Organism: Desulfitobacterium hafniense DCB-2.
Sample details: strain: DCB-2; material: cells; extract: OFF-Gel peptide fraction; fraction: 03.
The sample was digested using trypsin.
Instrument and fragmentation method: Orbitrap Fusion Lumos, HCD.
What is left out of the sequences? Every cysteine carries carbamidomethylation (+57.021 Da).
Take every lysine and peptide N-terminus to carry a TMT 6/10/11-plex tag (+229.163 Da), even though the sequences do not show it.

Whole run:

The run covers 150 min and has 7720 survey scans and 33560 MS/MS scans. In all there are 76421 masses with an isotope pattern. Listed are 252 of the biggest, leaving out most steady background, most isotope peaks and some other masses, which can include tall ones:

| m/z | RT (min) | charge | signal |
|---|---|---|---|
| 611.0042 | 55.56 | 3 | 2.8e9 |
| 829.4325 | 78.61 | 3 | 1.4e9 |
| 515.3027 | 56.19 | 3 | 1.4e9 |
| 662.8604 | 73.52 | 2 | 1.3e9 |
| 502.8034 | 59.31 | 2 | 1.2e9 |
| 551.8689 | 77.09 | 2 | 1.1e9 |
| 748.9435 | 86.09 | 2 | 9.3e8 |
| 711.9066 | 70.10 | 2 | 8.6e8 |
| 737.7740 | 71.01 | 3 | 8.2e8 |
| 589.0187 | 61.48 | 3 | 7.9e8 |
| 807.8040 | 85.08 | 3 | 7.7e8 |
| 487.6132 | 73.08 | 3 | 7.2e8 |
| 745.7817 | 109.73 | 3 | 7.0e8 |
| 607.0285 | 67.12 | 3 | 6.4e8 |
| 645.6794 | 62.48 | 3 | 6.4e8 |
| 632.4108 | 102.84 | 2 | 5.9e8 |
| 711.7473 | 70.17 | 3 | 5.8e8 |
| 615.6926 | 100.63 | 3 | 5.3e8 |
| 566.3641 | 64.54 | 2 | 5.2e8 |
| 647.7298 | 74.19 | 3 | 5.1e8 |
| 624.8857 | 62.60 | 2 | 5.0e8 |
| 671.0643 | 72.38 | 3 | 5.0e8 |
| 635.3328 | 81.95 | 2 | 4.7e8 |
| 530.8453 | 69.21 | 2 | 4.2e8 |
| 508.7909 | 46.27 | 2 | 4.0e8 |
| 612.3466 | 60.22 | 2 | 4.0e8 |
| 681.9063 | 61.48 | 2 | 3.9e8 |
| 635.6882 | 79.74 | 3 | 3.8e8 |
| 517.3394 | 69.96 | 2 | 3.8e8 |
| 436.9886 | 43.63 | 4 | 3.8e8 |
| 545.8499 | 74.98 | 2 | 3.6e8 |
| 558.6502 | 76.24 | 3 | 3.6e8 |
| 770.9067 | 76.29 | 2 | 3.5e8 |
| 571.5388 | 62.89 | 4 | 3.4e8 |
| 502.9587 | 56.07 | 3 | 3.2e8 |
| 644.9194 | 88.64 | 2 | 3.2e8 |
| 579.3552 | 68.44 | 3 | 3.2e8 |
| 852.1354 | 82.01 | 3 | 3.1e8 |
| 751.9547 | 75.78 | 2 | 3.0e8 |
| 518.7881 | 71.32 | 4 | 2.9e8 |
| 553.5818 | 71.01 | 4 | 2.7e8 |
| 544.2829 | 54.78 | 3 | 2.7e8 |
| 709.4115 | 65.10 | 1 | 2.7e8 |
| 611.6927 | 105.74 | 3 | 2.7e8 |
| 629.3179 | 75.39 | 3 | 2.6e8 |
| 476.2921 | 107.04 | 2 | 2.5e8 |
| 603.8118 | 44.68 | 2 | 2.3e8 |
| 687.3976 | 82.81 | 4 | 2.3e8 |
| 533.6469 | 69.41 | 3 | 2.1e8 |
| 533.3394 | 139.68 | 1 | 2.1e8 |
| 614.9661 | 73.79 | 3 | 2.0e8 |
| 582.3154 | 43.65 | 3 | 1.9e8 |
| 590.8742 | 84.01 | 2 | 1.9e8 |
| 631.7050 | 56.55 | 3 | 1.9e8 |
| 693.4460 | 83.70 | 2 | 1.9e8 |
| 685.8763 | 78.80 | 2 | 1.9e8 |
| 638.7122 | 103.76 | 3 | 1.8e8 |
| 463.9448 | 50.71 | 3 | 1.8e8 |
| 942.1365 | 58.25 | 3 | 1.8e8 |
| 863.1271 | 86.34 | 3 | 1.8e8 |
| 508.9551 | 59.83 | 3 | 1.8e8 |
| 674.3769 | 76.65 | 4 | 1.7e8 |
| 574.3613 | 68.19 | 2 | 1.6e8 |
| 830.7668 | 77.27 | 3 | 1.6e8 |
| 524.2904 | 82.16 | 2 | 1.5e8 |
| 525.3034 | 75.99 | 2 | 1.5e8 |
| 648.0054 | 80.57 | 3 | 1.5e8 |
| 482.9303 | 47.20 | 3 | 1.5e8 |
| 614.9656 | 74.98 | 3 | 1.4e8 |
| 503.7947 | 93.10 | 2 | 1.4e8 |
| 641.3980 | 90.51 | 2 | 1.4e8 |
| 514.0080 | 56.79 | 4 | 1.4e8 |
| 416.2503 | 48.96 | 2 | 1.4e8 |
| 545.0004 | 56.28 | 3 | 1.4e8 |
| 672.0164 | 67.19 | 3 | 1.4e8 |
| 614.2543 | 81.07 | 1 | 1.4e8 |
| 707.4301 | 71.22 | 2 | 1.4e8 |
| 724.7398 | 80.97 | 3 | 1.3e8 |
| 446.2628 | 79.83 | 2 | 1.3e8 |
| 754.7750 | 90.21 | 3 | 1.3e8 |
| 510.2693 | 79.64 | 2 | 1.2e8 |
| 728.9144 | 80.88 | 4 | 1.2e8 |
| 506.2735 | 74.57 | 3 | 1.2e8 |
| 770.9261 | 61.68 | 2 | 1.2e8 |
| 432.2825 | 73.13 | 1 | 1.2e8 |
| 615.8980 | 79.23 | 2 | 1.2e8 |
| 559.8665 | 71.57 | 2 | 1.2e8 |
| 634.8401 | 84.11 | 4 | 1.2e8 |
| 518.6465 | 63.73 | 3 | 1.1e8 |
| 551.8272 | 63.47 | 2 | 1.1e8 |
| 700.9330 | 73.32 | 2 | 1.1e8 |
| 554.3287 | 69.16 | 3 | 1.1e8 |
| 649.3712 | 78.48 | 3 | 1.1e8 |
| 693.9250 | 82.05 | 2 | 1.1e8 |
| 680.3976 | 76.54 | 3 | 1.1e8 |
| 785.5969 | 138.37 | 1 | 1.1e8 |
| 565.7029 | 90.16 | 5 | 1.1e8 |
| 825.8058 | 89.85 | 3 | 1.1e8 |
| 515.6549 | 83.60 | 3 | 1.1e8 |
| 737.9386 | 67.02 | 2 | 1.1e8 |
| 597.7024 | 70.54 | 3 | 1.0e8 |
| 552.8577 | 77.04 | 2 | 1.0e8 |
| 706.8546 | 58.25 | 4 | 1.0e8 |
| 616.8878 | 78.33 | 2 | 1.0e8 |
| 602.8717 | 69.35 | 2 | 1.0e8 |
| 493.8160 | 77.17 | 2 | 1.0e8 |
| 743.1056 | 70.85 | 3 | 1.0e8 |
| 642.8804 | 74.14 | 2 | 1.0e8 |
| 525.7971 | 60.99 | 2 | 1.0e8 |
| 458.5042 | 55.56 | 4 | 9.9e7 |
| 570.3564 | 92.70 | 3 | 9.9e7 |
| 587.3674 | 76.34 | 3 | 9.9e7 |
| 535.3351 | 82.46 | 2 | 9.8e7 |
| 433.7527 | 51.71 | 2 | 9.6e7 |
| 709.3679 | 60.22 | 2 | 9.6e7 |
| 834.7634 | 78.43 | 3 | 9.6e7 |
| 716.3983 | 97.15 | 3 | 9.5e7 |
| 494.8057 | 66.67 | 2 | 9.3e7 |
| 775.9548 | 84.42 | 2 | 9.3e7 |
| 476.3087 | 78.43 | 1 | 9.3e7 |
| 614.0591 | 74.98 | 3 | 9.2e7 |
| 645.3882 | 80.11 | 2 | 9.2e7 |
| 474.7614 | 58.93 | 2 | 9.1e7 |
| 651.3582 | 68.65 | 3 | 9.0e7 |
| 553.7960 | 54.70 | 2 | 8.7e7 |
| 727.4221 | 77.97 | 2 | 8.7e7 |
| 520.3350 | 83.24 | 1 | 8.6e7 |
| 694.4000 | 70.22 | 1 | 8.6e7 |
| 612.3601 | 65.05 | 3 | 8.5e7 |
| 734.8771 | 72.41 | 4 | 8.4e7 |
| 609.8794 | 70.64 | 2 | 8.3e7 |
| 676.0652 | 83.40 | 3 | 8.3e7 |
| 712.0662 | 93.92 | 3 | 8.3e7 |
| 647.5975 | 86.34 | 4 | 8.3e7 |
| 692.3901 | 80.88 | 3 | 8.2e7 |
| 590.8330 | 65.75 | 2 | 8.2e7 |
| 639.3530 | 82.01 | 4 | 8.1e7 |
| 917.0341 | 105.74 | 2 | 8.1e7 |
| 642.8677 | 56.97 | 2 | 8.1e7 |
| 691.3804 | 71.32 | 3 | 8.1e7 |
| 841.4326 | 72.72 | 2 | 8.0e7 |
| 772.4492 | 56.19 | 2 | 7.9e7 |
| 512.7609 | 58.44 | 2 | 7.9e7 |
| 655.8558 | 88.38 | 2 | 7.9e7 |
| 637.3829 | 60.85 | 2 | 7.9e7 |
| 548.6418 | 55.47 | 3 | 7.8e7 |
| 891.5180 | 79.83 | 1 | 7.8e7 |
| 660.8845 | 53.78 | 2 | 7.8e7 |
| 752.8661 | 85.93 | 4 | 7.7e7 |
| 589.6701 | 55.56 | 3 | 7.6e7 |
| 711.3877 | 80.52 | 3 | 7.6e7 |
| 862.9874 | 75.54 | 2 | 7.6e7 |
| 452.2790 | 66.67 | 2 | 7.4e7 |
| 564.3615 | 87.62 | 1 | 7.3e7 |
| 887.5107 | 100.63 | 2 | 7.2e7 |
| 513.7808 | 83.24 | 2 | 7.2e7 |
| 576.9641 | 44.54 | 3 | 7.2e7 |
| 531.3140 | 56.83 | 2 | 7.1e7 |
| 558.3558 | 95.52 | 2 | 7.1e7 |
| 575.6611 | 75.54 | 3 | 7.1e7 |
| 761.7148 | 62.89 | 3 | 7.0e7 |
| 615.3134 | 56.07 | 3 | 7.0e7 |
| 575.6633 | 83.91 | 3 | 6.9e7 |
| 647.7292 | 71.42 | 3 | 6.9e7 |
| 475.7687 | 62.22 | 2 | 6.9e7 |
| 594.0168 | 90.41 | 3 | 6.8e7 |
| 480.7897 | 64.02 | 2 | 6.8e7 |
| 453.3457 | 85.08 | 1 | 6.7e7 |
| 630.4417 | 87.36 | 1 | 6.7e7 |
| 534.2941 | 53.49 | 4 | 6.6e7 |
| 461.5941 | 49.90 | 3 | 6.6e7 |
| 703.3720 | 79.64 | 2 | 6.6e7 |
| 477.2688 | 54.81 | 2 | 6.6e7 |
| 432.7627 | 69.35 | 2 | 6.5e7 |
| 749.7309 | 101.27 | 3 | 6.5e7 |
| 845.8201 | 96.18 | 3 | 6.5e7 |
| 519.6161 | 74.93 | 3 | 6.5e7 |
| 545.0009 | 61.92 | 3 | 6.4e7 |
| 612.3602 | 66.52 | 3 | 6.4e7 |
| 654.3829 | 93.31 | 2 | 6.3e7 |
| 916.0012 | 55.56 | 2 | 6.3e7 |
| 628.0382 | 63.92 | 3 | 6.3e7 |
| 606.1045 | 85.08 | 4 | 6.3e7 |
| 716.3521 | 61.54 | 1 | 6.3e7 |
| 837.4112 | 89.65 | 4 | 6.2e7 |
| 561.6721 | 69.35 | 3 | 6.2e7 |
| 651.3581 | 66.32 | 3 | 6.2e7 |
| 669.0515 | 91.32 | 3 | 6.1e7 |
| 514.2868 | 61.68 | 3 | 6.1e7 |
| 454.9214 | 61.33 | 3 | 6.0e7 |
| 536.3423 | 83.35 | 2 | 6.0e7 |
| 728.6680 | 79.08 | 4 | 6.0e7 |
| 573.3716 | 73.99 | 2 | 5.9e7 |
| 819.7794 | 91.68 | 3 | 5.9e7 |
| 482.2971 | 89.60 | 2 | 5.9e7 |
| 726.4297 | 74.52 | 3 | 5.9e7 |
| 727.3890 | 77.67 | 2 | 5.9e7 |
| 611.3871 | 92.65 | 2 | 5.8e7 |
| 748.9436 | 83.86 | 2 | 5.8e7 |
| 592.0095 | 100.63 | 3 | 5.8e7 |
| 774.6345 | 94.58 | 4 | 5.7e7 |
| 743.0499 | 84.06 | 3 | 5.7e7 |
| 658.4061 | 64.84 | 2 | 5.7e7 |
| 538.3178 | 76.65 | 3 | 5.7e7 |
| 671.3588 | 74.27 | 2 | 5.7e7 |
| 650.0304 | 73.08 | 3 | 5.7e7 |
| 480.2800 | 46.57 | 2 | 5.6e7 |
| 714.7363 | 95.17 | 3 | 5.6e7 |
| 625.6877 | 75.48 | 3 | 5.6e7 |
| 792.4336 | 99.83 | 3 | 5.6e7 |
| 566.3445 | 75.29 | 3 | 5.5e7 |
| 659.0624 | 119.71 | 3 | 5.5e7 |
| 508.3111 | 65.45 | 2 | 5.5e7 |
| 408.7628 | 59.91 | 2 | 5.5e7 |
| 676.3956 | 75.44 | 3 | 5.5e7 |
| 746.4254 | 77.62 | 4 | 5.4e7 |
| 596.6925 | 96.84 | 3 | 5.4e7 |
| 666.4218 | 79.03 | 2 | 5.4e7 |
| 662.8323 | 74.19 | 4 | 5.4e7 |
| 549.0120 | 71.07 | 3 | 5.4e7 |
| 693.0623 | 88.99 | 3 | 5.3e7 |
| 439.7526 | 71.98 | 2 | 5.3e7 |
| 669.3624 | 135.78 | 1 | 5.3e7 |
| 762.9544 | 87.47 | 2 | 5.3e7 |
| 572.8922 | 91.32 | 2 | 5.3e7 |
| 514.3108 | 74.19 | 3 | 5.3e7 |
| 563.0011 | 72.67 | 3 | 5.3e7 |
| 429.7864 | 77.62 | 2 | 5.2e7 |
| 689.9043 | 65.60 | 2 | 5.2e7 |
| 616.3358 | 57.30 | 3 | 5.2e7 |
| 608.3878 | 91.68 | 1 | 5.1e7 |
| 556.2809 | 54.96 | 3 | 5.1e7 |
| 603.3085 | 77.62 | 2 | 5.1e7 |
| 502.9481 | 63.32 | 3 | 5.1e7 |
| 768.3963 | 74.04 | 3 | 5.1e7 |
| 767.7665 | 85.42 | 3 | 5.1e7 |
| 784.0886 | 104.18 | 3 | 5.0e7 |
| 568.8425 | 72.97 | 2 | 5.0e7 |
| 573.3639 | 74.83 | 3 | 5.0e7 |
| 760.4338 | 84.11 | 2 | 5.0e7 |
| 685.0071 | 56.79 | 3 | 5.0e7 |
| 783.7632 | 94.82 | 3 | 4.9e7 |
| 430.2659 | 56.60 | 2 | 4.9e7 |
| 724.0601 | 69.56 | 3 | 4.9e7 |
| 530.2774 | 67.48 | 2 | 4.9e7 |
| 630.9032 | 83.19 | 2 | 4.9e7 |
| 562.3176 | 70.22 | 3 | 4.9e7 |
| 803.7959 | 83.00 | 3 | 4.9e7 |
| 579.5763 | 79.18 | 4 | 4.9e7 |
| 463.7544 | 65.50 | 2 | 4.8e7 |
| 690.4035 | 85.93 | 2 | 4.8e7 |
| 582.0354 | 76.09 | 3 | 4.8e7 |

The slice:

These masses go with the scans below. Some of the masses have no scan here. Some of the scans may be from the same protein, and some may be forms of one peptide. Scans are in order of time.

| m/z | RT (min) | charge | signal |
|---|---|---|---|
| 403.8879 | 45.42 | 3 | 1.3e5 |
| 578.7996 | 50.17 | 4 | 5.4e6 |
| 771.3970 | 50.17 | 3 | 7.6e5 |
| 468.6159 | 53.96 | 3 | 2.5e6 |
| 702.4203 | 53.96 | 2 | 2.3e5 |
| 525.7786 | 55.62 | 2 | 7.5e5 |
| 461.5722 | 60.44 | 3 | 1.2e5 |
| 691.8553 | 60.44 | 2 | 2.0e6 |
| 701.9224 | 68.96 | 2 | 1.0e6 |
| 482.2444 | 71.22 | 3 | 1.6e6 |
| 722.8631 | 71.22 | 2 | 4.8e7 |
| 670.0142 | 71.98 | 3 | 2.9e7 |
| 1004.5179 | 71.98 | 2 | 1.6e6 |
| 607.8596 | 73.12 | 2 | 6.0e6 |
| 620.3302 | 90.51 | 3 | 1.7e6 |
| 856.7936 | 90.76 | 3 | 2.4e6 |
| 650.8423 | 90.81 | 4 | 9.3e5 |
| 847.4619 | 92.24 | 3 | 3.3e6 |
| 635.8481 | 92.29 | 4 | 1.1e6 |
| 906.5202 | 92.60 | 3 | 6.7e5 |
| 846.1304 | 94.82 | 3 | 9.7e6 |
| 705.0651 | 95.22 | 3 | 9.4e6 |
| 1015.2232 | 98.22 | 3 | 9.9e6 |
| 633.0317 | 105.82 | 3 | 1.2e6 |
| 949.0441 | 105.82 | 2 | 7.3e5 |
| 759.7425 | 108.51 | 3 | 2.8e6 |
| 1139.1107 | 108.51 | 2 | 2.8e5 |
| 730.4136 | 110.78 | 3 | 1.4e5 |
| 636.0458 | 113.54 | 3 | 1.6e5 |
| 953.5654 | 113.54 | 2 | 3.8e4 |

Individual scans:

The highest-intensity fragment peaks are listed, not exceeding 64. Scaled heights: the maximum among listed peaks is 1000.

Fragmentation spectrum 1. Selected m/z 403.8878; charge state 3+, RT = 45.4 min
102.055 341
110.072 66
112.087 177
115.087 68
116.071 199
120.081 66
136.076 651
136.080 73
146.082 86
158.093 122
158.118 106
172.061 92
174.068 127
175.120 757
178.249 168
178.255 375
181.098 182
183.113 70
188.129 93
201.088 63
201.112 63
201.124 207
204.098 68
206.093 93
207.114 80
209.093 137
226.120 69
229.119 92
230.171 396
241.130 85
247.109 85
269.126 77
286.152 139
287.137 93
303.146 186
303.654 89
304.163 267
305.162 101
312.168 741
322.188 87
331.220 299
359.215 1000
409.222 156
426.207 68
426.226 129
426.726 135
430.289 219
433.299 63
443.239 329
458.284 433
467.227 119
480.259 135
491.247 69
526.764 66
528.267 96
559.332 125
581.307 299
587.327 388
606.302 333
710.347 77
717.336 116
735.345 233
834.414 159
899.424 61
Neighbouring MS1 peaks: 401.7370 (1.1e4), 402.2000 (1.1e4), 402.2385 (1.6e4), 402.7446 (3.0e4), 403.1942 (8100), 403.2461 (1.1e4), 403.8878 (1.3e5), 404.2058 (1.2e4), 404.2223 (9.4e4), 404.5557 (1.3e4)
Peak identities: 175.120: y1; 304.163: y2; 312.168: y4++; 426.226: y6++; 359.215: b1; 458.284: b2; 587.327: b3; 158.093: y1-NH3; 286.152: y2-H2O; 287.137: y2-NH3; 443.239: y3-NH3; 606.302: y4-NH3; 303.654: y4-NH3++; 735.345: y5-NH3; 834.414: y6-NH3; 331.220: a1; 430.289: a2; 559.332: a3; 201.124: internal VE-CO; 229.119: internal VE; 102.055: imm. E; 112.087: imm. R-NH3; 136.076: imm. Y; 230.171: tag ion; 426.726: y6++ isotope
Assignment: EVEYRER, favoured
From: Swt1-like HEPN domain-containing protein (Dhaf_0639, B8FV58), if the peptide is right

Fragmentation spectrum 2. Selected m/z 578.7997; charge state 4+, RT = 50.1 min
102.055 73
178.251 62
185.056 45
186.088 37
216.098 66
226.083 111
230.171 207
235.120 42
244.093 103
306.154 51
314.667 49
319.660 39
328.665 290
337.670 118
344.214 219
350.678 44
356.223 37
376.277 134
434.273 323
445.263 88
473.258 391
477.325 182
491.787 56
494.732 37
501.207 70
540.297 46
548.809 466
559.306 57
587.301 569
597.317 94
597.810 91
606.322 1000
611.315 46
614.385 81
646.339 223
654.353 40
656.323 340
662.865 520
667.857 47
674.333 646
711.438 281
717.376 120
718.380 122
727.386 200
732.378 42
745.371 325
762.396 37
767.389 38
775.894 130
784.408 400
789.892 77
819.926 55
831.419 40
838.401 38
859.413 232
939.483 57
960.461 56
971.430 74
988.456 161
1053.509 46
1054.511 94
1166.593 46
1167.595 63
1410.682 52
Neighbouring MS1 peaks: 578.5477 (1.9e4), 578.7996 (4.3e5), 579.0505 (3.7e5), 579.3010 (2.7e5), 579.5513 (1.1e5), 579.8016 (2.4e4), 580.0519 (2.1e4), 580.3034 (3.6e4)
Peak identities: 376.277: y1; 477.325: y2; 614.385: y3; 711.438: y4; 356.223: y4++; 434.273: y5++; 491.787: y6++; 548.809: y7++; 606.322: y8++; 662.865: y9++; 727.386: y10++; 784.408: y11++; 819.926: y12++; 344.214: b1; 473.258: b2; 587.301: b3; 674.333: b4; 745.371: b5; 859.413: b6; 988.456: b7; 540.297: y7-NH3++; 597.317: y8-H2O++; 597.810: y8-NH3++; 654.353: y9-NH3++; 718.380: y10-H2O++; 775.894: y11-NH3++; 656.323: b4-H2O; 971.430: b7-NH3; 445.263: a2; 559.306: a3; 646.339: a4; 717.376: a5; 831.419: a6; 960.461: a7; 186.088: internal AN; 216.098: internal EN-CO; 226.083: internal EN-H2O; 235.120: internal PH; 244.093: internal EN; 501.207: internal DNDR; 102.055: imm. E; 230.171: tag ion
Assignment: NENSANEIDNDRPHTK, secure
From: Sialate O-acetylesterase domain-containing protein (Dhaf_1596, B8FPC0)

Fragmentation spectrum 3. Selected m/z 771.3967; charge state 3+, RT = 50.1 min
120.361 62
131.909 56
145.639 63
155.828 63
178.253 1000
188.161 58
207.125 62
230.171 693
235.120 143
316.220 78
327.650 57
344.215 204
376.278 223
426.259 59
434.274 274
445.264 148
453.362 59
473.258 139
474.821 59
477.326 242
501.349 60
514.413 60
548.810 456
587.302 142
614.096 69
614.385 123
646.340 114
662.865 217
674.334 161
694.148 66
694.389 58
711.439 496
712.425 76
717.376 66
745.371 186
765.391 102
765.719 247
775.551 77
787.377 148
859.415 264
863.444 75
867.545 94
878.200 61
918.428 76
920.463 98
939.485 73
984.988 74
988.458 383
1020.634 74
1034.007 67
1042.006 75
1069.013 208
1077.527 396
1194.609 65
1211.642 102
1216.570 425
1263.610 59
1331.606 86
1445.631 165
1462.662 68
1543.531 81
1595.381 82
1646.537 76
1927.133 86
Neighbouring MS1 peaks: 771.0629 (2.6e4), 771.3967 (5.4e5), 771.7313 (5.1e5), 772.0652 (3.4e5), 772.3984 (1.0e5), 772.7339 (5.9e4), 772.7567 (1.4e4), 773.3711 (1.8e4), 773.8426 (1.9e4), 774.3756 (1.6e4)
Same neutral mass as scan 2, in a different charge state and at about the same time. Shared peaks include that scan's b7, y1, y2, y3, y4, y5++, y7++ and y9++.
Peak identities: 376.278: y1; 477.326: y2; 614.385: y3; 711.439: y4; 867.545: y5; 434.274: y5++; 548.810: y7++; 1211.642: y8; 662.865: y9++; 863.444: y13++; 920.463: y14++; 984.988: y15++; 344.215: b1; 473.258: b2; 587.302: b3; 674.334: b4; 745.371: b5; 859.415: b6; 988.458: b7; 1216.570: b9; 1445.631: b11; 918.428: b14++; 1194.609: y8-NH3; 316.220: a1; 445.264: a2; 646.340: a4; 717.376: a5; 765.391: parent-H2O+++; 765.719: parent-NH3+++; 207.125: internal PH-CO; 235.120: internal PH; 230.171: tag ion
Assignment: NENSANEIDNDRPHTK, secure
From: Sialate O-acetylesterase domain-containing protein (Dhaf_1596, B8FPC0)

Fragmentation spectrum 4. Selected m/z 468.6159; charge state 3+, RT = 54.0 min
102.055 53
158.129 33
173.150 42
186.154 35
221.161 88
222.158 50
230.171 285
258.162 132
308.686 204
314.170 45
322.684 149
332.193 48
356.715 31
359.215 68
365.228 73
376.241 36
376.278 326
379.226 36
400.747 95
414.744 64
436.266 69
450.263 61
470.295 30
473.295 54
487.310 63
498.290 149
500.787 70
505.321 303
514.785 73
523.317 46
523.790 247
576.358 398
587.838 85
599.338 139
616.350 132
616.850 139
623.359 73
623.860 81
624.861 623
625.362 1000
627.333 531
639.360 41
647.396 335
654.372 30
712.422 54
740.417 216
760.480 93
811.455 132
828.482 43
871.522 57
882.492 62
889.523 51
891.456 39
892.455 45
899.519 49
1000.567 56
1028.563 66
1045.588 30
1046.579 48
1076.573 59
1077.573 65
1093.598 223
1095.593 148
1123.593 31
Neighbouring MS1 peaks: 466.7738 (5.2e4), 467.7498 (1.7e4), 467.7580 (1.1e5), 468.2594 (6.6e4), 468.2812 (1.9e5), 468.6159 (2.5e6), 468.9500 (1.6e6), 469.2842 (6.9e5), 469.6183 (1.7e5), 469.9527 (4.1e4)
Peak identities: 376.278: y1; 505.321: y2; 576.358: y3; 647.396: y4; 760.480: y5; 889.523: y6; 523.317: y7++; 359.215: b1; 258.162: b2++; 322.684: b3++; 379.226: b4++; 828.482: b5; 414.744: b5++; 899.519: b6; 450.263: b6++; 1028.563: b7; 514.785: b7++; 487.310: y2-H2O; 498.290: b2-NH3; 627.333: b3-NH3; 314.170: b3-NH3++; 740.417: b4-NH3; 811.455: b5-NH3; 882.492: b6-NH3; 871.522: a6; 1000.567: a7; 102.055: imm. E; 230.171: tag ion
Assignment: EREIAAEK, secure
From: 4Fe-4S ferredoxin iron-sulfur binding domain protein (Dhaf_3152, B8G1C2)

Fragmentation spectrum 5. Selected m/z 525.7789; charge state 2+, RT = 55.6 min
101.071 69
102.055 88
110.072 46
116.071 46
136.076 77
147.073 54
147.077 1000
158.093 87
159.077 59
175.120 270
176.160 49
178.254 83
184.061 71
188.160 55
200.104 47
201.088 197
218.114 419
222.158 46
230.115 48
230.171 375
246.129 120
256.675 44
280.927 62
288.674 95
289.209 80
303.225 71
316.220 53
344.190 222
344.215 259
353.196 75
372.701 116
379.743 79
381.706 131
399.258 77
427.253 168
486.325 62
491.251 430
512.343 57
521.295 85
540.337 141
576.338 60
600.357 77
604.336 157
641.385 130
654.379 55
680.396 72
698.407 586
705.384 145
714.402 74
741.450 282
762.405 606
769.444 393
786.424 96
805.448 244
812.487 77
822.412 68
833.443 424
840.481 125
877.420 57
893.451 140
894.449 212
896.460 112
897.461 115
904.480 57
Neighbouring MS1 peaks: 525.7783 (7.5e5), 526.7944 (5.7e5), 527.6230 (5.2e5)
Peak identities: 147.077: y1; 218.114: y2; 344.215: b1; 491.251: b2; 604.336: b3; 705.384: b4; 762.405: b5; 833.443: b6; 904.480: b7; 200.104: y2-H2O; 201.088: y2-NH3; 427.253: b2-CH4SO; 540.337: b3-CH4SO; 641.385: b4-CH4SO; 698.407: b5-CH4SO; 769.444: b6-CH4SO; 840.481: b7-CH4SO; 316.220: a1; 576.338: a3; 805.448: a6; 230.115: internal TGA; 101.071: imm. Q; 230.171: tag ion
Assignment: NM[+15.9949]ITGAAQ, secure
From: Elongation factor Tu (tuf, B8G1W4)

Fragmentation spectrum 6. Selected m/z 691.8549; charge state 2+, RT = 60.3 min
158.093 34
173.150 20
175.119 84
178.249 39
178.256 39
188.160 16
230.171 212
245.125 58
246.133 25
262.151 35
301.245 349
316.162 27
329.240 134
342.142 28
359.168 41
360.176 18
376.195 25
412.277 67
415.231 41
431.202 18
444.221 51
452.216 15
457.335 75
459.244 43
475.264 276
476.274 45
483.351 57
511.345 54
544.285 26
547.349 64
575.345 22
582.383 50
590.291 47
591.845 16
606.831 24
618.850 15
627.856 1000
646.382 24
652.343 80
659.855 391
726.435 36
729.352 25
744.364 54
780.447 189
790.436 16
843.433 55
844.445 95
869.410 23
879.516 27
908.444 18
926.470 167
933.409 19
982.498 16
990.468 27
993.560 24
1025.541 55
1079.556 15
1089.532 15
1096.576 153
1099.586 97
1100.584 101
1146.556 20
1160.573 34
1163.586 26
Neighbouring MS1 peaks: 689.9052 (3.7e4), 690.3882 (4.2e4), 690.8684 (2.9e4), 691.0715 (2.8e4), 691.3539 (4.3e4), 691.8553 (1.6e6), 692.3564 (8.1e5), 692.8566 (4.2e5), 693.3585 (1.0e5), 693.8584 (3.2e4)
Peak identities: 175.119: y1; 262.151: y2; 376.195: y3; 475.264: y4; 590.291: y5; 329.240: b1; 476.274: b2; 575.345: b3; 646.382: b4; 908.444: b6; 158.093: y1-NH3; 245.125: y2-NH3; 359.168: y3-NH3; 744.364: y7-CH4SO; 843.433: y8-CH4SO; 990.468: y9-CH4SO; 412.277: b2-CH4SO; 511.345: b3-CH4SO; 582.383: b4-CH4SO; 844.445: b6-CH4SO; 301.245: a1; 547.349: a3; 659.855: parent-CH4SO++; 230.171: tag ion
Assignment: VM[+15.9949]VAM[+15.9949]DVNSR, secure
From: Orotidine 5'-phosphate decarboxylase (pyrF, B8FT07)

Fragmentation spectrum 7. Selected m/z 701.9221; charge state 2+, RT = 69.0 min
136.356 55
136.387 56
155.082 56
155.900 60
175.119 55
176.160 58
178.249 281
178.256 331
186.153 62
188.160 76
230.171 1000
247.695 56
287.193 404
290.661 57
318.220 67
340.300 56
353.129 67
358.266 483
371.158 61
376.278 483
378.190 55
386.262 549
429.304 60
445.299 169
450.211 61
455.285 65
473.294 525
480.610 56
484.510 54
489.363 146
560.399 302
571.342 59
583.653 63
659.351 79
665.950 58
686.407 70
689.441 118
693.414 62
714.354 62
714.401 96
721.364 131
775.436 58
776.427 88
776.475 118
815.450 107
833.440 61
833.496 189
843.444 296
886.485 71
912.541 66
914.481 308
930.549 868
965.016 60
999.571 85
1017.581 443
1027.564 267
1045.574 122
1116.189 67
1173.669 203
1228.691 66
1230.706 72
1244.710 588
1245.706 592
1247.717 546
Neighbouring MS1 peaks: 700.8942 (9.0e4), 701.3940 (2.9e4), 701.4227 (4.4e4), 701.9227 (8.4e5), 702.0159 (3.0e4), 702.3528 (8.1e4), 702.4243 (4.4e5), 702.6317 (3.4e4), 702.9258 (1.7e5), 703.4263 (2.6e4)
Peak identities: 376.278: y1; 489.363: y2; 560.399: y3; 689.441: y4; 776.475: y5; 833.496: y6; 930.549: y7; 1017.581: y8; 287.193: b1; 386.262: b2; 473.294: b3; 714.401: b6; 843.444: b7; 914.481: b8; 1027.564: b9; 912.541: y7-H2O; 999.571: y8-H2O; 455.285: b3-H2O; 358.266: a2; 445.299: a3; 686.407: a6; 815.450: a7; 886.485: a8; 693.414: parent-NH3++; 155.082: internal PG; 371.158: internal PGSE; 230.171: tag ion
Assignment: GVSPGSEALK, secure
From: Swt1-like HEPN domain-containing protein (Dhaf_0639, B8FV58)

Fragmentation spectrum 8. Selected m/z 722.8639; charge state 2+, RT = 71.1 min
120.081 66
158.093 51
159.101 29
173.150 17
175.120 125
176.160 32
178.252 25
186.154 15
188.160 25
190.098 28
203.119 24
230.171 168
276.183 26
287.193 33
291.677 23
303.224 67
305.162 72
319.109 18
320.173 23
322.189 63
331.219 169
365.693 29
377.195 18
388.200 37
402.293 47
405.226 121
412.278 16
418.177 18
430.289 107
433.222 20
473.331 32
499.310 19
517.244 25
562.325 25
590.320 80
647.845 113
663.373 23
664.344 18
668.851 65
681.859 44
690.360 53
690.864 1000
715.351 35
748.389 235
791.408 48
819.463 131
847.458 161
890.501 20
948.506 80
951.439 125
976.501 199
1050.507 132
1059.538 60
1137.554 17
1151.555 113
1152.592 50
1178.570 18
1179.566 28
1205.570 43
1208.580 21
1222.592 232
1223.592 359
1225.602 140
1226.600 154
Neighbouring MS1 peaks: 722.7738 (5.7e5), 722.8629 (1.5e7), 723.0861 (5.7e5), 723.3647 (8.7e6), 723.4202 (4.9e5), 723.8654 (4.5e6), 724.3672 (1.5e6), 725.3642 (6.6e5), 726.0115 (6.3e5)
Peak identities: 175.120: y1; 322.189: y2; 331.219: b1; 430.289: b2; 590.320: b3; 748.389: b5; 847.458: b6; 976.501: b7; 158.093: y1-NH3; 305.162: y2-NH3; 405.226: y3-CH4SO; 690.360: y6-CH4SO; 791.408: y7-CH4SO; 951.439: y8-CH4SO; 1050.507: y9-CH4SO; 412.278: b2-H2O; 1059.538: b8-CH4SO; 303.224: a1; 402.293: a2; 562.325: a3; 819.463: a6; 948.506: a7; 690.864: parent-CH4SO++; 319.109: internal CTG; 418.177: internal VCTG; 120.081: imm. F; 230.171: tag ion
Assignment: TVCTGVEM[+15.9949]FR, secure
From: Elongation factor Tu (tuf, B8G1W4)

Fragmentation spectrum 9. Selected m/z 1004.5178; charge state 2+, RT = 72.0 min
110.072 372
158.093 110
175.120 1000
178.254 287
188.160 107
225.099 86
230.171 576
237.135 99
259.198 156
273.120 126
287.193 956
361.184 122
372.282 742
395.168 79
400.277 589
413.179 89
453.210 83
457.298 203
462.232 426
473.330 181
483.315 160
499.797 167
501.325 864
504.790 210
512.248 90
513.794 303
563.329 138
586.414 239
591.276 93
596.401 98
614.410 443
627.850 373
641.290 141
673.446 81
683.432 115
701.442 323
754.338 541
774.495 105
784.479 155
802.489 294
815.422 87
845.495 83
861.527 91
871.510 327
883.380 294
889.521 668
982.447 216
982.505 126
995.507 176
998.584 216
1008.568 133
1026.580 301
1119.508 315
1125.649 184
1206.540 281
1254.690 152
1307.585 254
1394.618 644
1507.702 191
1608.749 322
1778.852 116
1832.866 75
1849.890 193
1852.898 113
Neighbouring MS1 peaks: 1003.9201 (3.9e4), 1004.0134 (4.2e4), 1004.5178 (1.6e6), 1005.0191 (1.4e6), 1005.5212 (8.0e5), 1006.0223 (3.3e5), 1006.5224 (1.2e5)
Peak identities: 175.120: y1; 361.184: y3; 462.232: y4; 591.276: y5; 754.338: y6; 883.380: y7; 982.447: y8; 1119.508: y9; 1206.540: y10; 1307.585: y11; 1394.618: y12; 1507.702: y13; 1608.749: y14; 287.193: b1; 400.277: b2; 501.325: b3; 614.410: b4; 701.442: b5; 802.489: b6; 889.521: b7; 1026.580: b8; 513.794: b8++; 1125.649: b9; 563.329: b9++; 1254.690: b10; 627.850: b10++; 158.093: y1-NH3; 273.120: y2-NH3; 483.315: b3-H2O; 596.401: b4-H2O; 683.432: b5-H2O; 784.479: b6-H2O; 871.510: b7-H2O; 1008.568: b8-H2O; 504.790: b8-H2O++; 815.422: b13-H2O++; 259.198: a1; 372.282: a2; 473.330: a3; 586.414: a4; 673.446: a5; 774.495: a6; 861.527: a7; 998.584: a8; 995.507: parent-H2O++; 225.099: internal SH; 237.135: internal HV; 413.179: internal STSH; 453.210: internal SHVE; 110.072: imm. H; 230.171: tag ion
Assignment: GITISTSHVEYETAN[+0.9840]R, secure
From: Elongation factor Tu (tuf, B8G1W4)

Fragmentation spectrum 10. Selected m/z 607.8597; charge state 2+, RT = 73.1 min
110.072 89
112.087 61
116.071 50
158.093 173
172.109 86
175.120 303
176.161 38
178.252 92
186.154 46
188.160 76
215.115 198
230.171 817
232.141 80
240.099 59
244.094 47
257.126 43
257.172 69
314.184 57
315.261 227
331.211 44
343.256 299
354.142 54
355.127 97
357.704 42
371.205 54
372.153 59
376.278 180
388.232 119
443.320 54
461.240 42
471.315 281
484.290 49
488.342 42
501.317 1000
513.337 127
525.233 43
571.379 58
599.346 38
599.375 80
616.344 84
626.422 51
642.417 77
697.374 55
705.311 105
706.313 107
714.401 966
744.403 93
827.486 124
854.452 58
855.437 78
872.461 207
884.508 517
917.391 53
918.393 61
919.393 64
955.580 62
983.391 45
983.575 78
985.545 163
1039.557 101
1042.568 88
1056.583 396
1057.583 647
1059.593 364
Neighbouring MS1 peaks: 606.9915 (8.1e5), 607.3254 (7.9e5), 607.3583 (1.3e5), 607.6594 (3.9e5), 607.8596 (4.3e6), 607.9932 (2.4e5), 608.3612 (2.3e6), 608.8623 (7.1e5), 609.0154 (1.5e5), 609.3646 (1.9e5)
Peak identities: 175.120: y1; 232.141: y2; 331.211: y3; 388.232: y4; 501.317: y5; 616.344: y6; 744.403: y7; 872.461: y8; 343.256: b1; 471.315: b2; 599.375: b3; 714.401: b4; 827.486: b5; 884.508: b6; 983.575: b7; 158.093: y1-NH3; 215.115: y2-NH3; 314.184: y3-NH3; 371.205: y4-NH3; 484.290: y5-NH3; 854.452: y8-H2O; 855.437: y8-NH3; 697.374: b4-NH3; 315.261: a1; 443.320: a2; 571.379: a3; 955.580: a7; 599.346: parent-NH3++; 244.094: internal QD; 257.126: internal QQ; 372.153: internal QQD; 112.087: imm. R-NH3; 230.171: tag ion
Assignment: LQQDLGVGR, secure
From: Orotidine 5'-phosphate decarboxylase (pyrF, B8FT07)

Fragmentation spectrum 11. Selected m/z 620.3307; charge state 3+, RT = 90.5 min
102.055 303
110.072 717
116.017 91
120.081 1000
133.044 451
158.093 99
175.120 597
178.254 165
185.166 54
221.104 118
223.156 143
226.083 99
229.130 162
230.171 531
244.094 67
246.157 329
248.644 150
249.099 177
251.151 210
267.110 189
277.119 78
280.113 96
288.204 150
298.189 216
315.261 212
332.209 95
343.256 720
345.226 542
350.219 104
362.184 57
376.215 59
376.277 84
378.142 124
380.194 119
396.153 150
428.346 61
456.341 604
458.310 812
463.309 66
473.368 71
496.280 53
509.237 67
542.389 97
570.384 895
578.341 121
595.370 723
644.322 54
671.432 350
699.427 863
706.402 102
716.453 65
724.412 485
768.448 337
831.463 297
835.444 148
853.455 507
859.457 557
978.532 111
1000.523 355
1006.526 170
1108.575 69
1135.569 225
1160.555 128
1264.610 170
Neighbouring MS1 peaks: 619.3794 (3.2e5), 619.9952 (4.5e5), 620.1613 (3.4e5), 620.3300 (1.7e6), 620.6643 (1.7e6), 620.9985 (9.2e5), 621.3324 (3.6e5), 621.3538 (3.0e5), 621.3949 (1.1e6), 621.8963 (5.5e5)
Peak identities: 175.120: y1; 246.157: y2; 345.226: y3; 458.310: y4; 595.370: y5; 298.189: y5++; 724.412: y6; 853.455: y7; 1000.523: y8; 1160.555: y9; 343.256: b1; 456.341: b2; 570.384: b3; 699.427: b4; 859.457: b5; 1006.526: b6; 1135.569: b7; 1264.610: b8; 158.093: y1-NH3; 229.130: y2-NH3; 578.341: y5-NH3; 706.402: y6-H2O; 835.444: y7-H2O; 315.261: a1; 428.346: a2; 542.389: a3; 671.432: a4; 831.463: a5; 978.532: a6; 223.156: internal HL-CO; 226.083: internal NE-H2O; 244.094: internal NE; 249.099: internal EH-H2O; 251.151: internal HL; 267.110: internal EH; 277.119: internal FE; 350.219: internal HLV; 362.184: internal EHL-H2O; 378.142: internal EEH-H2O; 380.194: internal EHL; 396.153: internal EEH; 509.237: internal EEHL; 102.055: imm. E; 110.072: imm. H; 120.081: imm. F; 133.044: imm. C(cam); 230.171: tag ion
Assignment: LLNECFEEHLVAR, secure
From: Diguanylate cyclase and metal dependent phosphohydrolase (Dhaf_4565, B8FWR8)

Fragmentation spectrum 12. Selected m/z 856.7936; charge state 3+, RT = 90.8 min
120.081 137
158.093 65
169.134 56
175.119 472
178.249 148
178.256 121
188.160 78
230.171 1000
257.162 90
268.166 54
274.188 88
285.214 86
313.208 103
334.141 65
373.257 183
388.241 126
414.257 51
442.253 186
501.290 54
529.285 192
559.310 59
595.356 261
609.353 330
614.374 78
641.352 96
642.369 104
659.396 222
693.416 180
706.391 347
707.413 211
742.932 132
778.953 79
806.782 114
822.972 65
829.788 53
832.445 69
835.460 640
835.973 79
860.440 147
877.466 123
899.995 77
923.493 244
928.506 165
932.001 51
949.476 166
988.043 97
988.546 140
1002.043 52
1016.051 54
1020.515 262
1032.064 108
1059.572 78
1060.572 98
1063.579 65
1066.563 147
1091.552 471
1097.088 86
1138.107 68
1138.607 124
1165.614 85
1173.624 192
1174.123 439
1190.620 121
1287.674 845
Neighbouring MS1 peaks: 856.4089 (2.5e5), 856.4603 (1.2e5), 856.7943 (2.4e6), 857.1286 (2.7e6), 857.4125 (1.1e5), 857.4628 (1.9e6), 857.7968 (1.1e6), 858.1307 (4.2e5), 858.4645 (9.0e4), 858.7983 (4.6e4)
Peak identities: 175.119: y1; 274.188: y2; 373.257: y3; 706.391: y6; 949.476: y8; 1020.515: y9; 1091.552: y10; 1190.620: y11; 1287.674: y12; 822.972: y13++; 988.546: y15++; 1032.064: y16++; 641.352: b6++; 932.001: b12++; 158.093: y1-NH3; 257.162: y2-NH3; 442.253: b2-CH4SO; 529.285: b3-CH4SO; 642.369: b4-CH4SO; 860.440: b5-CH4SO; 835.460: parent-CH4SO+++; 268.166: internal PVA; 334.141: internal EGF; 120.081: imm. F; 230.171: tag ion
Assignment: M[+15.9949]ESIW[+31.9898]KPVAANEGFEVVR, probable
From: Swt1-like HEPN domain-containing protein (Dhaf_0639, B8FV58)

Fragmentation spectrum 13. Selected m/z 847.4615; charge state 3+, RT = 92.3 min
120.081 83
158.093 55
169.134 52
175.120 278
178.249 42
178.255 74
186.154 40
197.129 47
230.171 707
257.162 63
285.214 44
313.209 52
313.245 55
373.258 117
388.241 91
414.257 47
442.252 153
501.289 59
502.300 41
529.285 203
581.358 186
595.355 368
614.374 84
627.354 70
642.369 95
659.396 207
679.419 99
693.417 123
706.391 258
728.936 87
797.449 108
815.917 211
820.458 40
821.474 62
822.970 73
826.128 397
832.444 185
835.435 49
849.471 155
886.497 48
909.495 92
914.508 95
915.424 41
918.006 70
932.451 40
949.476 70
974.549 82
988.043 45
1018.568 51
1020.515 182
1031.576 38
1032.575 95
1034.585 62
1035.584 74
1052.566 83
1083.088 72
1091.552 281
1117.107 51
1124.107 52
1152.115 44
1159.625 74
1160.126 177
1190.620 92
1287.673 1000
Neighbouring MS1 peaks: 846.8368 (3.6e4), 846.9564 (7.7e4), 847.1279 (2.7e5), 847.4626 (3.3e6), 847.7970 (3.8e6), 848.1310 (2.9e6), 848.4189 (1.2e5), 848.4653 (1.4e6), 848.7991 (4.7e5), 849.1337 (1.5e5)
Against scan 12, this peptide measures about 28.00 Da lighter. The peaks in common include that scan's y3, y6, y8, y9, y10, y11, y12 and y13++. Moved by the same mass, divided by the ion's charge: that scan's b6++ to 627.354, y15++ to 974.549.
Peak identities: 175.120: y1; 373.258: y3; 502.300: y4; 706.391: y6; 835.435: y7; 949.476: y8; 1020.515: y9; 1091.552: y10; 1190.620: y11; 1287.673: y12; 822.970: y13++; 974.549: y15++; 627.354: b6++; 158.093: y1-NH3; 257.162: y2-NH3; 932.451: y8-NH3; 442.252: b2-CH4SO; 529.285: b3-CH4SO; 642.369: b4-CH4SO; 832.444: b5-CH4SO; 826.128: parent-CH4SO+++; 120.081: imm. F; 230.171: tag ion
Assignment: M[+15.9949]ESIW[+3.9949]KPVAANEGFEVVR, probable
From: Swt1-like HEPN domain-containing protein (Dhaf_0639, B8FV58)

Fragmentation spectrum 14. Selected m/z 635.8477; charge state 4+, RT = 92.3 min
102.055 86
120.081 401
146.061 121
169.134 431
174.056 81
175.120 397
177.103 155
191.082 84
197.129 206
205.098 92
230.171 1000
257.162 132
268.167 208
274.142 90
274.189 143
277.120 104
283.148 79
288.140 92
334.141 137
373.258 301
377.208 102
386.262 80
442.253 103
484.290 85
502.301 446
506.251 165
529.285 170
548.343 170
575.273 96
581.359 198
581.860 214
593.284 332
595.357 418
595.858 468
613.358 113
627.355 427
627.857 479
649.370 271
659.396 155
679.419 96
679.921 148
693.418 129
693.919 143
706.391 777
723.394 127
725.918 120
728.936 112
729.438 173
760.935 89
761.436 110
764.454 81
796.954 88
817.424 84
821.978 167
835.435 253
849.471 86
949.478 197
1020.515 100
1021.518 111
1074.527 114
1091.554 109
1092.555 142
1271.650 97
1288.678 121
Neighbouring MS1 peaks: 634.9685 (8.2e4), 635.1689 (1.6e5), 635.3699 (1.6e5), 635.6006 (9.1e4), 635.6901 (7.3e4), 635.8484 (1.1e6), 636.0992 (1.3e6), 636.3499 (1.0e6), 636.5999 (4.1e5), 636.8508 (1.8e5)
The same neutral mass as scan 13, in a different charge state and at about the same time. The peaks in common include scan 13's y1, y3, y4, y6, y7, y8, y9 and y10.
Peak identities: 175.120: y1; 274.189: y2; 373.258: y3; 502.301: y4; 649.370: y5; 706.391: y6; 835.435: y7; 949.478: y8; 1020.515: y9; 1091.554: y10; 377.208: b1; 506.251: b2; 593.284: b3; 627.355: b6++; 760.935: b9++; 257.162: y2-NH3; 484.290: y4-H2O; 817.424: y7-H2O; 1074.527: y10-NH3; 442.253: b2-CH4SO; 529.285: b3-CH4SO; 575.273: b3-H2O; 268.167: internal PVA; 334.141: internal EGF; 102.055: imm. E; 120.081: imm. F; 230.171: tag ion; 627.857: b6++ isotope; 761.436: b9++ isotope; 1021.518: y9 isotope; 1092.555: y10 isotope
Assignment: M[+15.9949]ESIW[+3.9949]KPVAANEGFEVVR, probable
From: Swt1-like HEPN domain-containing protein (Dhaf_0639, B8FV58)

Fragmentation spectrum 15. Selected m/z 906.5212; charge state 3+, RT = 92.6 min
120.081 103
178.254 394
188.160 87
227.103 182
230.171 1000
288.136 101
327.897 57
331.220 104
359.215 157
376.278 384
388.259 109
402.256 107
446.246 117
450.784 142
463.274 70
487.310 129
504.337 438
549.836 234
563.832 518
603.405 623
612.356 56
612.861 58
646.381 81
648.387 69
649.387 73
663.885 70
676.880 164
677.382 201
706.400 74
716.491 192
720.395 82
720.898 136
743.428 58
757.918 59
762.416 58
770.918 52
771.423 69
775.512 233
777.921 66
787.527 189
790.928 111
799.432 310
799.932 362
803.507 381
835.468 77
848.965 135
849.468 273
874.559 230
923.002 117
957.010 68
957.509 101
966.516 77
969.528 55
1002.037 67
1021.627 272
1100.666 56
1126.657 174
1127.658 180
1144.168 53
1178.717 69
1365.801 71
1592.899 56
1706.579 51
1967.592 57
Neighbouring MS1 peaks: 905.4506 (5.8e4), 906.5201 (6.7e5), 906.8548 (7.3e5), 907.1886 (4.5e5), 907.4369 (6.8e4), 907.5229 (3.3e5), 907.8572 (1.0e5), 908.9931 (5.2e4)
Peak identities: 376.278: y1; 504.337: y2; 603.405: y3; 716.491: y4; 787.527: y5; 874.559: y6; 1021.627: y7; 1365.801: y11; 359.215: b1; 446.246: b2; 803.507: b3; 402.256: b3++; 450.784: b4++; 1126.657: b6; 563.832: b6++; 612.356: b7++; 676.880: b8++; 720.395: b9++; 770.918: b10++; 799.432: b11++; 848.965: b12++; 487.310: y2-NH3; 1127.658: y17-H2O++; 957.010: b14-H2O++; 957.509: b14-NH3++; 331.220: a1; 775.512: a3; 227.103: internal PE; 120.081: imm. F; 230.171: tag ion; 612.861: b7++ isotope; 677.382: b8++ isotope; 720.898: b9++ isotope; 771.423: b10++ isotope; 799.932: b11++ isotope; 849.468: b12++ isotope
Assignment: ESKPPEPESTGVFSAIVQK, secure
From: PAS modulated sigma54 specific transcriptional regulator, Fis family (Dhaf_1727, B8FPV9)

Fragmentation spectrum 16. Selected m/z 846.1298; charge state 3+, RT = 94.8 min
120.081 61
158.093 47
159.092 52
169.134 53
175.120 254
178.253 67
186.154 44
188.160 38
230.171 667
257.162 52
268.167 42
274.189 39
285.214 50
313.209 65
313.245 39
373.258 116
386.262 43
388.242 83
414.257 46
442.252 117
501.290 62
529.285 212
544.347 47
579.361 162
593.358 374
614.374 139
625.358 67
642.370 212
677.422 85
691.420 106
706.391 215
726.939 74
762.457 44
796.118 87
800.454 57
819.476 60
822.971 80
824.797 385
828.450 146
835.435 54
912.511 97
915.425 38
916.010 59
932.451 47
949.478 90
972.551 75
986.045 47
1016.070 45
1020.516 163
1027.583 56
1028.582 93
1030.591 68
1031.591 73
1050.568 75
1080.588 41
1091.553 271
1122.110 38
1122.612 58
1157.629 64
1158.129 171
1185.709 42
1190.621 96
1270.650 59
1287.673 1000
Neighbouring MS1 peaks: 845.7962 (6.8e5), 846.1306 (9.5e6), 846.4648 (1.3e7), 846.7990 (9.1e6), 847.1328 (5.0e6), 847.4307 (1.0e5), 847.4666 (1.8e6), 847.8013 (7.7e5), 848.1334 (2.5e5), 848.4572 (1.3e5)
Against scan 14, the neutral mass is about 3.99 Da lighter. The peaks in common include that scan's y1, y2, y3, y6, y7, y8, y9 and y10. Moved by the same mass, divided by the ion's charge: that scan's b6++ to 625.358.
Peak identities: 175.120: y1; 274.189: y2; 373.258: y3; 706.391: y6; 835.435: y7; 949.478: y8; 1020.516: y9; 1091.553: y10; 1190.621: y11; 1287.673: y12; 822.971: y13++; 972.551: y15++; 1016.070: y16++; 1080.588: y17++; 625.358: b6++; 158.093: y1-NH3; 257.162: y2-NH3; 932.451: y8-NH3; 1270.650: y12-NH3; 442.252: b2-CH4SO; 529.285: b3-CH4SO; 642.370: b4-CH4SO; 828.450: b5-CH4SO; 1185.709: b6-CH4SO; 824.797: parent-CH4SO+++; 268.167: internal PVA; 120.081: imm. F; 159.092: imm. W; 230.171: tag ion
Assignment: M[+15.9949]ESIWKPVAANEGFEVVR, secure
From: Swt1-like HEPN domain-containing protein (Dhaf_0639, B8FV58)

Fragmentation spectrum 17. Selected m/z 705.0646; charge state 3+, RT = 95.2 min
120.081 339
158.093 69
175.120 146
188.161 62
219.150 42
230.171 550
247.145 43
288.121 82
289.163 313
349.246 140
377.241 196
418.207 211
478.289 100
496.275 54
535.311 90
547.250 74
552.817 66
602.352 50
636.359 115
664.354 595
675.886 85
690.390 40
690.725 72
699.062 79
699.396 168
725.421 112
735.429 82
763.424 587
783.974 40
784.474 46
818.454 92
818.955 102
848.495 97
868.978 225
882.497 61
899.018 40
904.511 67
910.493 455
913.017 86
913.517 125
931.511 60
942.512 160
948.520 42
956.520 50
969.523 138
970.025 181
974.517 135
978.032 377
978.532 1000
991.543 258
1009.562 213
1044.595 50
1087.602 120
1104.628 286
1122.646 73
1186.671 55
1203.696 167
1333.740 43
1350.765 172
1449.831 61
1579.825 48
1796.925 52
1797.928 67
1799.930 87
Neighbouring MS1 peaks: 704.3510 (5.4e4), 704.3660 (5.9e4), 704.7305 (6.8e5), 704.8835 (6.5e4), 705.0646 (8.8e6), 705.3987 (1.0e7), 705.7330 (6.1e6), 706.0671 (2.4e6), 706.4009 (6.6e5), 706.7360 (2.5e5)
Peak identities: 175.120: y1; 289.163: y3; 418.207: y4; 547.250: y5; 904.511: y6; 991.543: y7; 496.275: y7++; 1104.628: y8; 552.817: y8++; 1203.696: y9; 602.352: y9++; 1350.765: y10; 675.886: y10++; 1449.831: y11; 725.421: y11++; 818.454: y13++; 868.978: y14++; 377.241: b1; 478.289: b2; 535.311: b3; 664.354: b4; 763.424: b5; 910.493: b6; 1009.562: b7; 1122.646: b8; 783.974: b10++; 848.495: b11++; 913.017: b12++; 158.093: y1-NH3; 974.517: y7-NH3; 1087.602: y8-NH3; 1186.671: y9-NH3; 1333.740: y10-NH3; 349.246: a1; 636.359: a4; 735.429: a5; 882.497: a6; 699.062: parent-H2O+++; 699.396: parent-NH3+++; 219.150: internal VF-CO; 247.145: internal VF; 288.121: internal TGE; 120.081: imm. F; 230.171: tag ion; 784.474: b10++ isotope; 818.955: y13++ isotope; 913.517: b12++ isotope
Assignment: FTGEVFVLSKEEGGR, secure
From: Elongation factor Tu (tuf, B8G1W4)

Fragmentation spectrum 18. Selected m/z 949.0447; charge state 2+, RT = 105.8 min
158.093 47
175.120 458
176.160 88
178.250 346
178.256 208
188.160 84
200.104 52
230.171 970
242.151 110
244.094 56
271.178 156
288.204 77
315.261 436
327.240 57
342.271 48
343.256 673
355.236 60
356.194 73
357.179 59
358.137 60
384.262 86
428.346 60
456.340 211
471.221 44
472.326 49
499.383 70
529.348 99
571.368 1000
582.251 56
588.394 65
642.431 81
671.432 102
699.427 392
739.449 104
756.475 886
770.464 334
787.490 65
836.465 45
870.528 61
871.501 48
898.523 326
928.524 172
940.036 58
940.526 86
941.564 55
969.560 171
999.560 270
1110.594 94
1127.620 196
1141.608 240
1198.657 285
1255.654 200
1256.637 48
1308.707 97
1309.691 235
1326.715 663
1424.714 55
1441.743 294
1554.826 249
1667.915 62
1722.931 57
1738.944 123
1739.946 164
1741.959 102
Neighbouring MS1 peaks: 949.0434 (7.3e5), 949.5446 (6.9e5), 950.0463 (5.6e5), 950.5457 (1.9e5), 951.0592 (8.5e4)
Peak identities: 175.120: y1; 288.204: y2; 472.326: y4; 529.348: y5; 642.431: y6; 756.475: y7; 871.501: y8; 928.524: y9; 999.560: y10; 1127.620: y11; 1198.657: y12; 1326.715: y13; 1441.743: y14; 1554.826: y15; 343.256: b1; 456.340: b2; 571.368: b3; 699.427: b4; 770.464: b5; 898.523: b6; 969.560: b7; 1141.608: b9; 1255.654: b10; 158.093: y1-NH3; 271.178: y2-NH3; 384.262: y3-NH3; 739.449: y7-NH3; 1110.594: y11-NH3; 1308.707: y13-H2O; 1309.691: y13-NH3; 1424.714: y14-NH3; 315.261: a1; 428.346: a2; 671.432: a4; 870.528: a6; 941.564: a7; 940.036: parent-H2O++; 940.526: parent-NH3++; 200.104: internal QA; 242.151: internal IGA; 244.094: internal DQ; 355.236: internal IGAL; 356.194: internal NIGA; 357.179: internal LDQ; 358.137: internal AGDN; 230.171: tag ion
Assignment: LLDQAQAGDNIGALLR, secure
From: Elongation factor Tu (tuf, B8G1W4)

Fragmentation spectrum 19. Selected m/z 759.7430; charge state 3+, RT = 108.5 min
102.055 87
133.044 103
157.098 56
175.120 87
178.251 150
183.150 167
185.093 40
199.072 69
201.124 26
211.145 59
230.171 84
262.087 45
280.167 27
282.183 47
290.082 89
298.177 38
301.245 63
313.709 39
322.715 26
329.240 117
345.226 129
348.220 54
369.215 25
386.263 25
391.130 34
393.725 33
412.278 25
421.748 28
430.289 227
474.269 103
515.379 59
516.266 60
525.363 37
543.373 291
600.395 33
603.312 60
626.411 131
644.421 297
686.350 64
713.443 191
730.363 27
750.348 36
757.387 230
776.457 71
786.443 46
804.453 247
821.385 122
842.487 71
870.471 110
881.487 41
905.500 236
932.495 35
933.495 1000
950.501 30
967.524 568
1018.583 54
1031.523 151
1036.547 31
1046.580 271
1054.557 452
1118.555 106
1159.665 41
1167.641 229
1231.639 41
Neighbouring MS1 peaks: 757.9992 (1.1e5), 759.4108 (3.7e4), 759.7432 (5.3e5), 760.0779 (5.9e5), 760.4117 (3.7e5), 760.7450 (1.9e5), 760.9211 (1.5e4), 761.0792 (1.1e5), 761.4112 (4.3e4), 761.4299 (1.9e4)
Peak identities: 175.120: y1; 345.226: y3; 474.269: y4; 603.312: y5; 750.348: y6; 821.385: y7; 1031.523: y9; 516.266: y9++; 1118.555: y10; 1231.639: y11; 329.240: b1; 430.289: b2; 543.373: b3; 644.421: b4; 804.453: b5; 933.495: b6; 1046.580: b7; 1159.665: b8; 686.350: y6-CH4SO; 757.387: y7-CH4SO; 870.471: y8-CH4SO; 967.524: y9-CH4SO; 1054.557: y10-CH4SO; 1167.641: y11-CH4SO; 412.278: b2-H2O; 525.363: b3-H2O; 626.411: b4-H2O; 786.443: b5-H2O; 301.245: a1; 515.379: a3; 776.457: a5; 905.500: a6; 1018.583: a7; 157.098: internal SP-CO; 183.150: internal PI-CO; 185.093: internal SP; 201.124: internal IS; 211.145: internal PI; 262.087: internal TC; 280.167: internal ISP-H2O; 282.183: internal PIA; 290.082: internal CE; 298.177: internal ISP; 369.215: internal SPIA; 391.130: internal TCE; 102.055: imm. E; 133.044: imm. C(cam); 230.171: tag ion
Assignment: VTITCEIISPIAM[+15.9949]EEGLR, secure
From: Elongation factor Tu (tuf, B8G1W4)

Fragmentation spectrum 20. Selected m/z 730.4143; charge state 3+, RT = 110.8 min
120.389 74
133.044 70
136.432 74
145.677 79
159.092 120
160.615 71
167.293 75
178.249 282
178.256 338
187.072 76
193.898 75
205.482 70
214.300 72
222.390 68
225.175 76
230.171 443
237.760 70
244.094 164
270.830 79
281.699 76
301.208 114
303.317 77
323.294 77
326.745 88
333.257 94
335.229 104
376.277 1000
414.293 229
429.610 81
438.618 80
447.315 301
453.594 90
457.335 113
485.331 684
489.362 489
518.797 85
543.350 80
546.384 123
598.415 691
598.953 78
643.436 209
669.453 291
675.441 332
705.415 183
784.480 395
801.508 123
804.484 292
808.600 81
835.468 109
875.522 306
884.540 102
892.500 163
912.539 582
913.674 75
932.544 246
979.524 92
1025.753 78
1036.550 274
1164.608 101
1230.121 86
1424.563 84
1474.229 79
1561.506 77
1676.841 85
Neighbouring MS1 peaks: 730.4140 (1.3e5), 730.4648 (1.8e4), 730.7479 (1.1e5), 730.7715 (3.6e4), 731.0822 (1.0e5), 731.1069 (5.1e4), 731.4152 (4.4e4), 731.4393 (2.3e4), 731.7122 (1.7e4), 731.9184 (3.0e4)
Peak identities: 376.277: y1; 489.362: y2; 675.441: y3; 835.468: y4; 892.500: y5; 979.524: y6; 1036.550: y7; 1164.608: y8; 301.208: b1; 414.293: b2; 485.331: b3; 598.415: b4; 669.453: b5; 784.480: b6; 912.539: b7; 457.335: a3; 884.540: a7; 187.072: internal AD; 244.094: internal DQ; 133.044: imm. C(cam); 159.092: imm. W; 230.171: tag ion
Assignment: ALALADQLQGSGCWLK, secure
From: Orotidine 5'-phosphate decarboxylase (pyrF, B8FT07)

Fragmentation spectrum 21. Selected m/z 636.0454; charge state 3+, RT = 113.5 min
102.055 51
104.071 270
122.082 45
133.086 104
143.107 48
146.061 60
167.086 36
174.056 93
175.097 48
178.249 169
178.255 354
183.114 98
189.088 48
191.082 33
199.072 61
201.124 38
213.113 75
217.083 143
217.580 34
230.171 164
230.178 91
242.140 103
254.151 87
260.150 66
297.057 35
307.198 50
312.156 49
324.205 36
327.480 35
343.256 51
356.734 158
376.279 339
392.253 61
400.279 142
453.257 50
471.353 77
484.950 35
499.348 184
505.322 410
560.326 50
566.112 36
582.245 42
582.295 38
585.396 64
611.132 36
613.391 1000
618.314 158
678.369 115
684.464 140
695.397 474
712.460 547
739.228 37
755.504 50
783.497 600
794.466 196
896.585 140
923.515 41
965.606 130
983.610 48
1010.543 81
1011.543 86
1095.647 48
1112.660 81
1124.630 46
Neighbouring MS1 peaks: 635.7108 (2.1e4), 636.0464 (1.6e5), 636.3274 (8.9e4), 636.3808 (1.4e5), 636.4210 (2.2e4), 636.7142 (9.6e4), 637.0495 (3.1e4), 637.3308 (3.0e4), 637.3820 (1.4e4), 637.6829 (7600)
Peak identities: 376.279: y1; 505.322: y2; 695.397: y3; 794.466: y4; 923.515: y5; 1010.543: y6; 343.256: b1; 400.279: b2; 499.348: b3; 613.391: b4; 712.460: b5; 783.497: b6; 896.585: b7; 983.610: b8; 1112.660: b9; 678.369: y3-NH3; 453.257: y5-H2O++; 965.606: b8-H2O; 471.353: a3; 585.396: a4; 684.464: a5; 755.504: a6; 183.114: internal LS-H2O; 189.088: internal SE-CO; 199.072: internal SE-H2O; 201.124: internal LS; 217.083: internal SE; 102.055: imm. E; 230.171: tag ion; 1011.543: y6 isotope
Assignment: LGVNVALSEVW[+3.9949]EK, probable
From: Formate--tetrahydrofolate ligase 2 (fhs2, Q24ZZ8)

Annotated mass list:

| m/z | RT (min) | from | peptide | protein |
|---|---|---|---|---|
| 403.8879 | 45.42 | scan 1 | EVEYRER (uncertain) | Swt1-like HEPN domain-containing protein (B8FV58), if the peptide is right |
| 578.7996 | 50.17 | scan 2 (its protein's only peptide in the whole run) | NENSANEIDNDRPHTK | Sialate O-acetylesterase domain-containing protein (B8FPC0) (rests on one peptide) |
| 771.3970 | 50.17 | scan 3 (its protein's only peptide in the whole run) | NENSANEIDNDRPHTK | Sialate O-acetylesterase domain-containing protein (B8FPC0) (rests on one peptide) |
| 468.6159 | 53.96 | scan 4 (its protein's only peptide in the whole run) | EREIAAEK | 4Fe-4S ferredoxin iron-sulfur binding domain protein (B8G1C2) (rests on one peptide) |
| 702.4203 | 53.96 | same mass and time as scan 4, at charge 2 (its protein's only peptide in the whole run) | EREIAAEK | 4Fe-4S ferredoxin iron-sulfur binding domain protein (B8G1C2) (rests on one peptide) |
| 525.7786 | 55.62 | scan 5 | NM[+15.9949]ITGAAQ | tuf |
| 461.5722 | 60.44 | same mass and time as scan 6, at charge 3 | VM[+15.9949]VAM[+15.9949]DVNSR | pyrF |
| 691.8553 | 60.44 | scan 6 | VM[+15.9949]VAM[+15.9949]DVNSR | pyrF |
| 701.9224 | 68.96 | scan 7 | GVSPGSEALK | Swt1-like HEPN domain-containing protein (B8FV58) |
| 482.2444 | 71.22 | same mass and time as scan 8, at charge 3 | TVCTGVEM[+15.9949]FR | tuf |
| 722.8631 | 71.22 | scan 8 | TVCTGVEM[+15.9949]FR | tuf |
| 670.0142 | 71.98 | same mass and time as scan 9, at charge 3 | GITISTSHVEYETAN[+0.9840]R | tuf |
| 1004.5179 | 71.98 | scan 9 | GITISTSHVEYETAN[+0.9840]R | tuf |
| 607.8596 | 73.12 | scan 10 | LQQDLGVGR | pyrF |
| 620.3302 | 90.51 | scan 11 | LLNECFEEHLVAR | Diguanylate cyclase and metal dependent phosphohydrolase (B8FWR8) |
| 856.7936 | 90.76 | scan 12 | M[+15.9949]ESIW[+31.9898]KPVAANEGFEVVR | Swt1-like HEPN domain-containing protein (B8FV58) |
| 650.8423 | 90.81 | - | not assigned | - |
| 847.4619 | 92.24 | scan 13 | M[+15.9949]ESIW[+3.9949]KPVAANEGFEVVR | Swt1-like HEPN domain-containing protein (B8FV58) |
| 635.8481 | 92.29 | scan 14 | M[+15.9949]ESIW[+3.9949]KPVAANEGFEVVR | Swt1-like HEPN domain-containing protein (B8FV58) |
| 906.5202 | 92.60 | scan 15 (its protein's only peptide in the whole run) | ESKPPEPESTGVFSAIVQK | PAS modulated sigma54 specific transcriptional regulator, Fis family (B8FPV9) (rests on one peptide) |
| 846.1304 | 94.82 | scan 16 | M[+15.9949]ESIWKPVAANEGFEVVR | Swt1-like HEPN domain-containing protein (B8FV58) |
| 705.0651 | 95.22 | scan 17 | FTGEVFVLSKEEGGR | tuf |
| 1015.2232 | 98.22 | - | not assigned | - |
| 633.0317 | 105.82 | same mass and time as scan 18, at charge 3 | LLDQAQAGDNIGALLR | tuf |
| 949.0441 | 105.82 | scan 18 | LLDQAQAGDNIGALLR | tuf |
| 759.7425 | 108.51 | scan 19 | VTITCEIISPIAM[+15.9949]EEGLR | tuf |
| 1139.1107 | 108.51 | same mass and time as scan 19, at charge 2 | VTITCEIISPIAM[+15.9949]EEGLR | tuf |
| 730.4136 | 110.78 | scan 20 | ALALADQLQGSGCWLK | pyrF |
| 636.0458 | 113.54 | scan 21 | LGVNVALSEVW[+3.9949]EK | fhs2 |
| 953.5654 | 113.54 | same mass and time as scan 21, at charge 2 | LGVNVALSEVW[+3.9949]EK | fhs2 |

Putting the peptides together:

- Scans 5, 8, 9, 17, 18 and 19: 6 peptides of Elongation factor Tu (tuf, B8G1W4). These scans cover residues 60-75, 91-98, 260-269, 271-286, 311-325 and 363-380 of its 400 residues.
- Scans 6, 10 and 20: 3 peptides of Orotidine 5'-phosphate decarboxylase (pyrF, B8FT07). These scans cover residues 14-23, 26-41 and 140-148 of its 242 residues.
- Scans 7, 12, 13, 14 and 16: 2 peptides of Swt1-like HEPN domain-containing protein (Dhaf_0639, B8FV58). These scans cover residues 363-372 and 458-475 of its 1137 residues. Scan 1 may belong here too.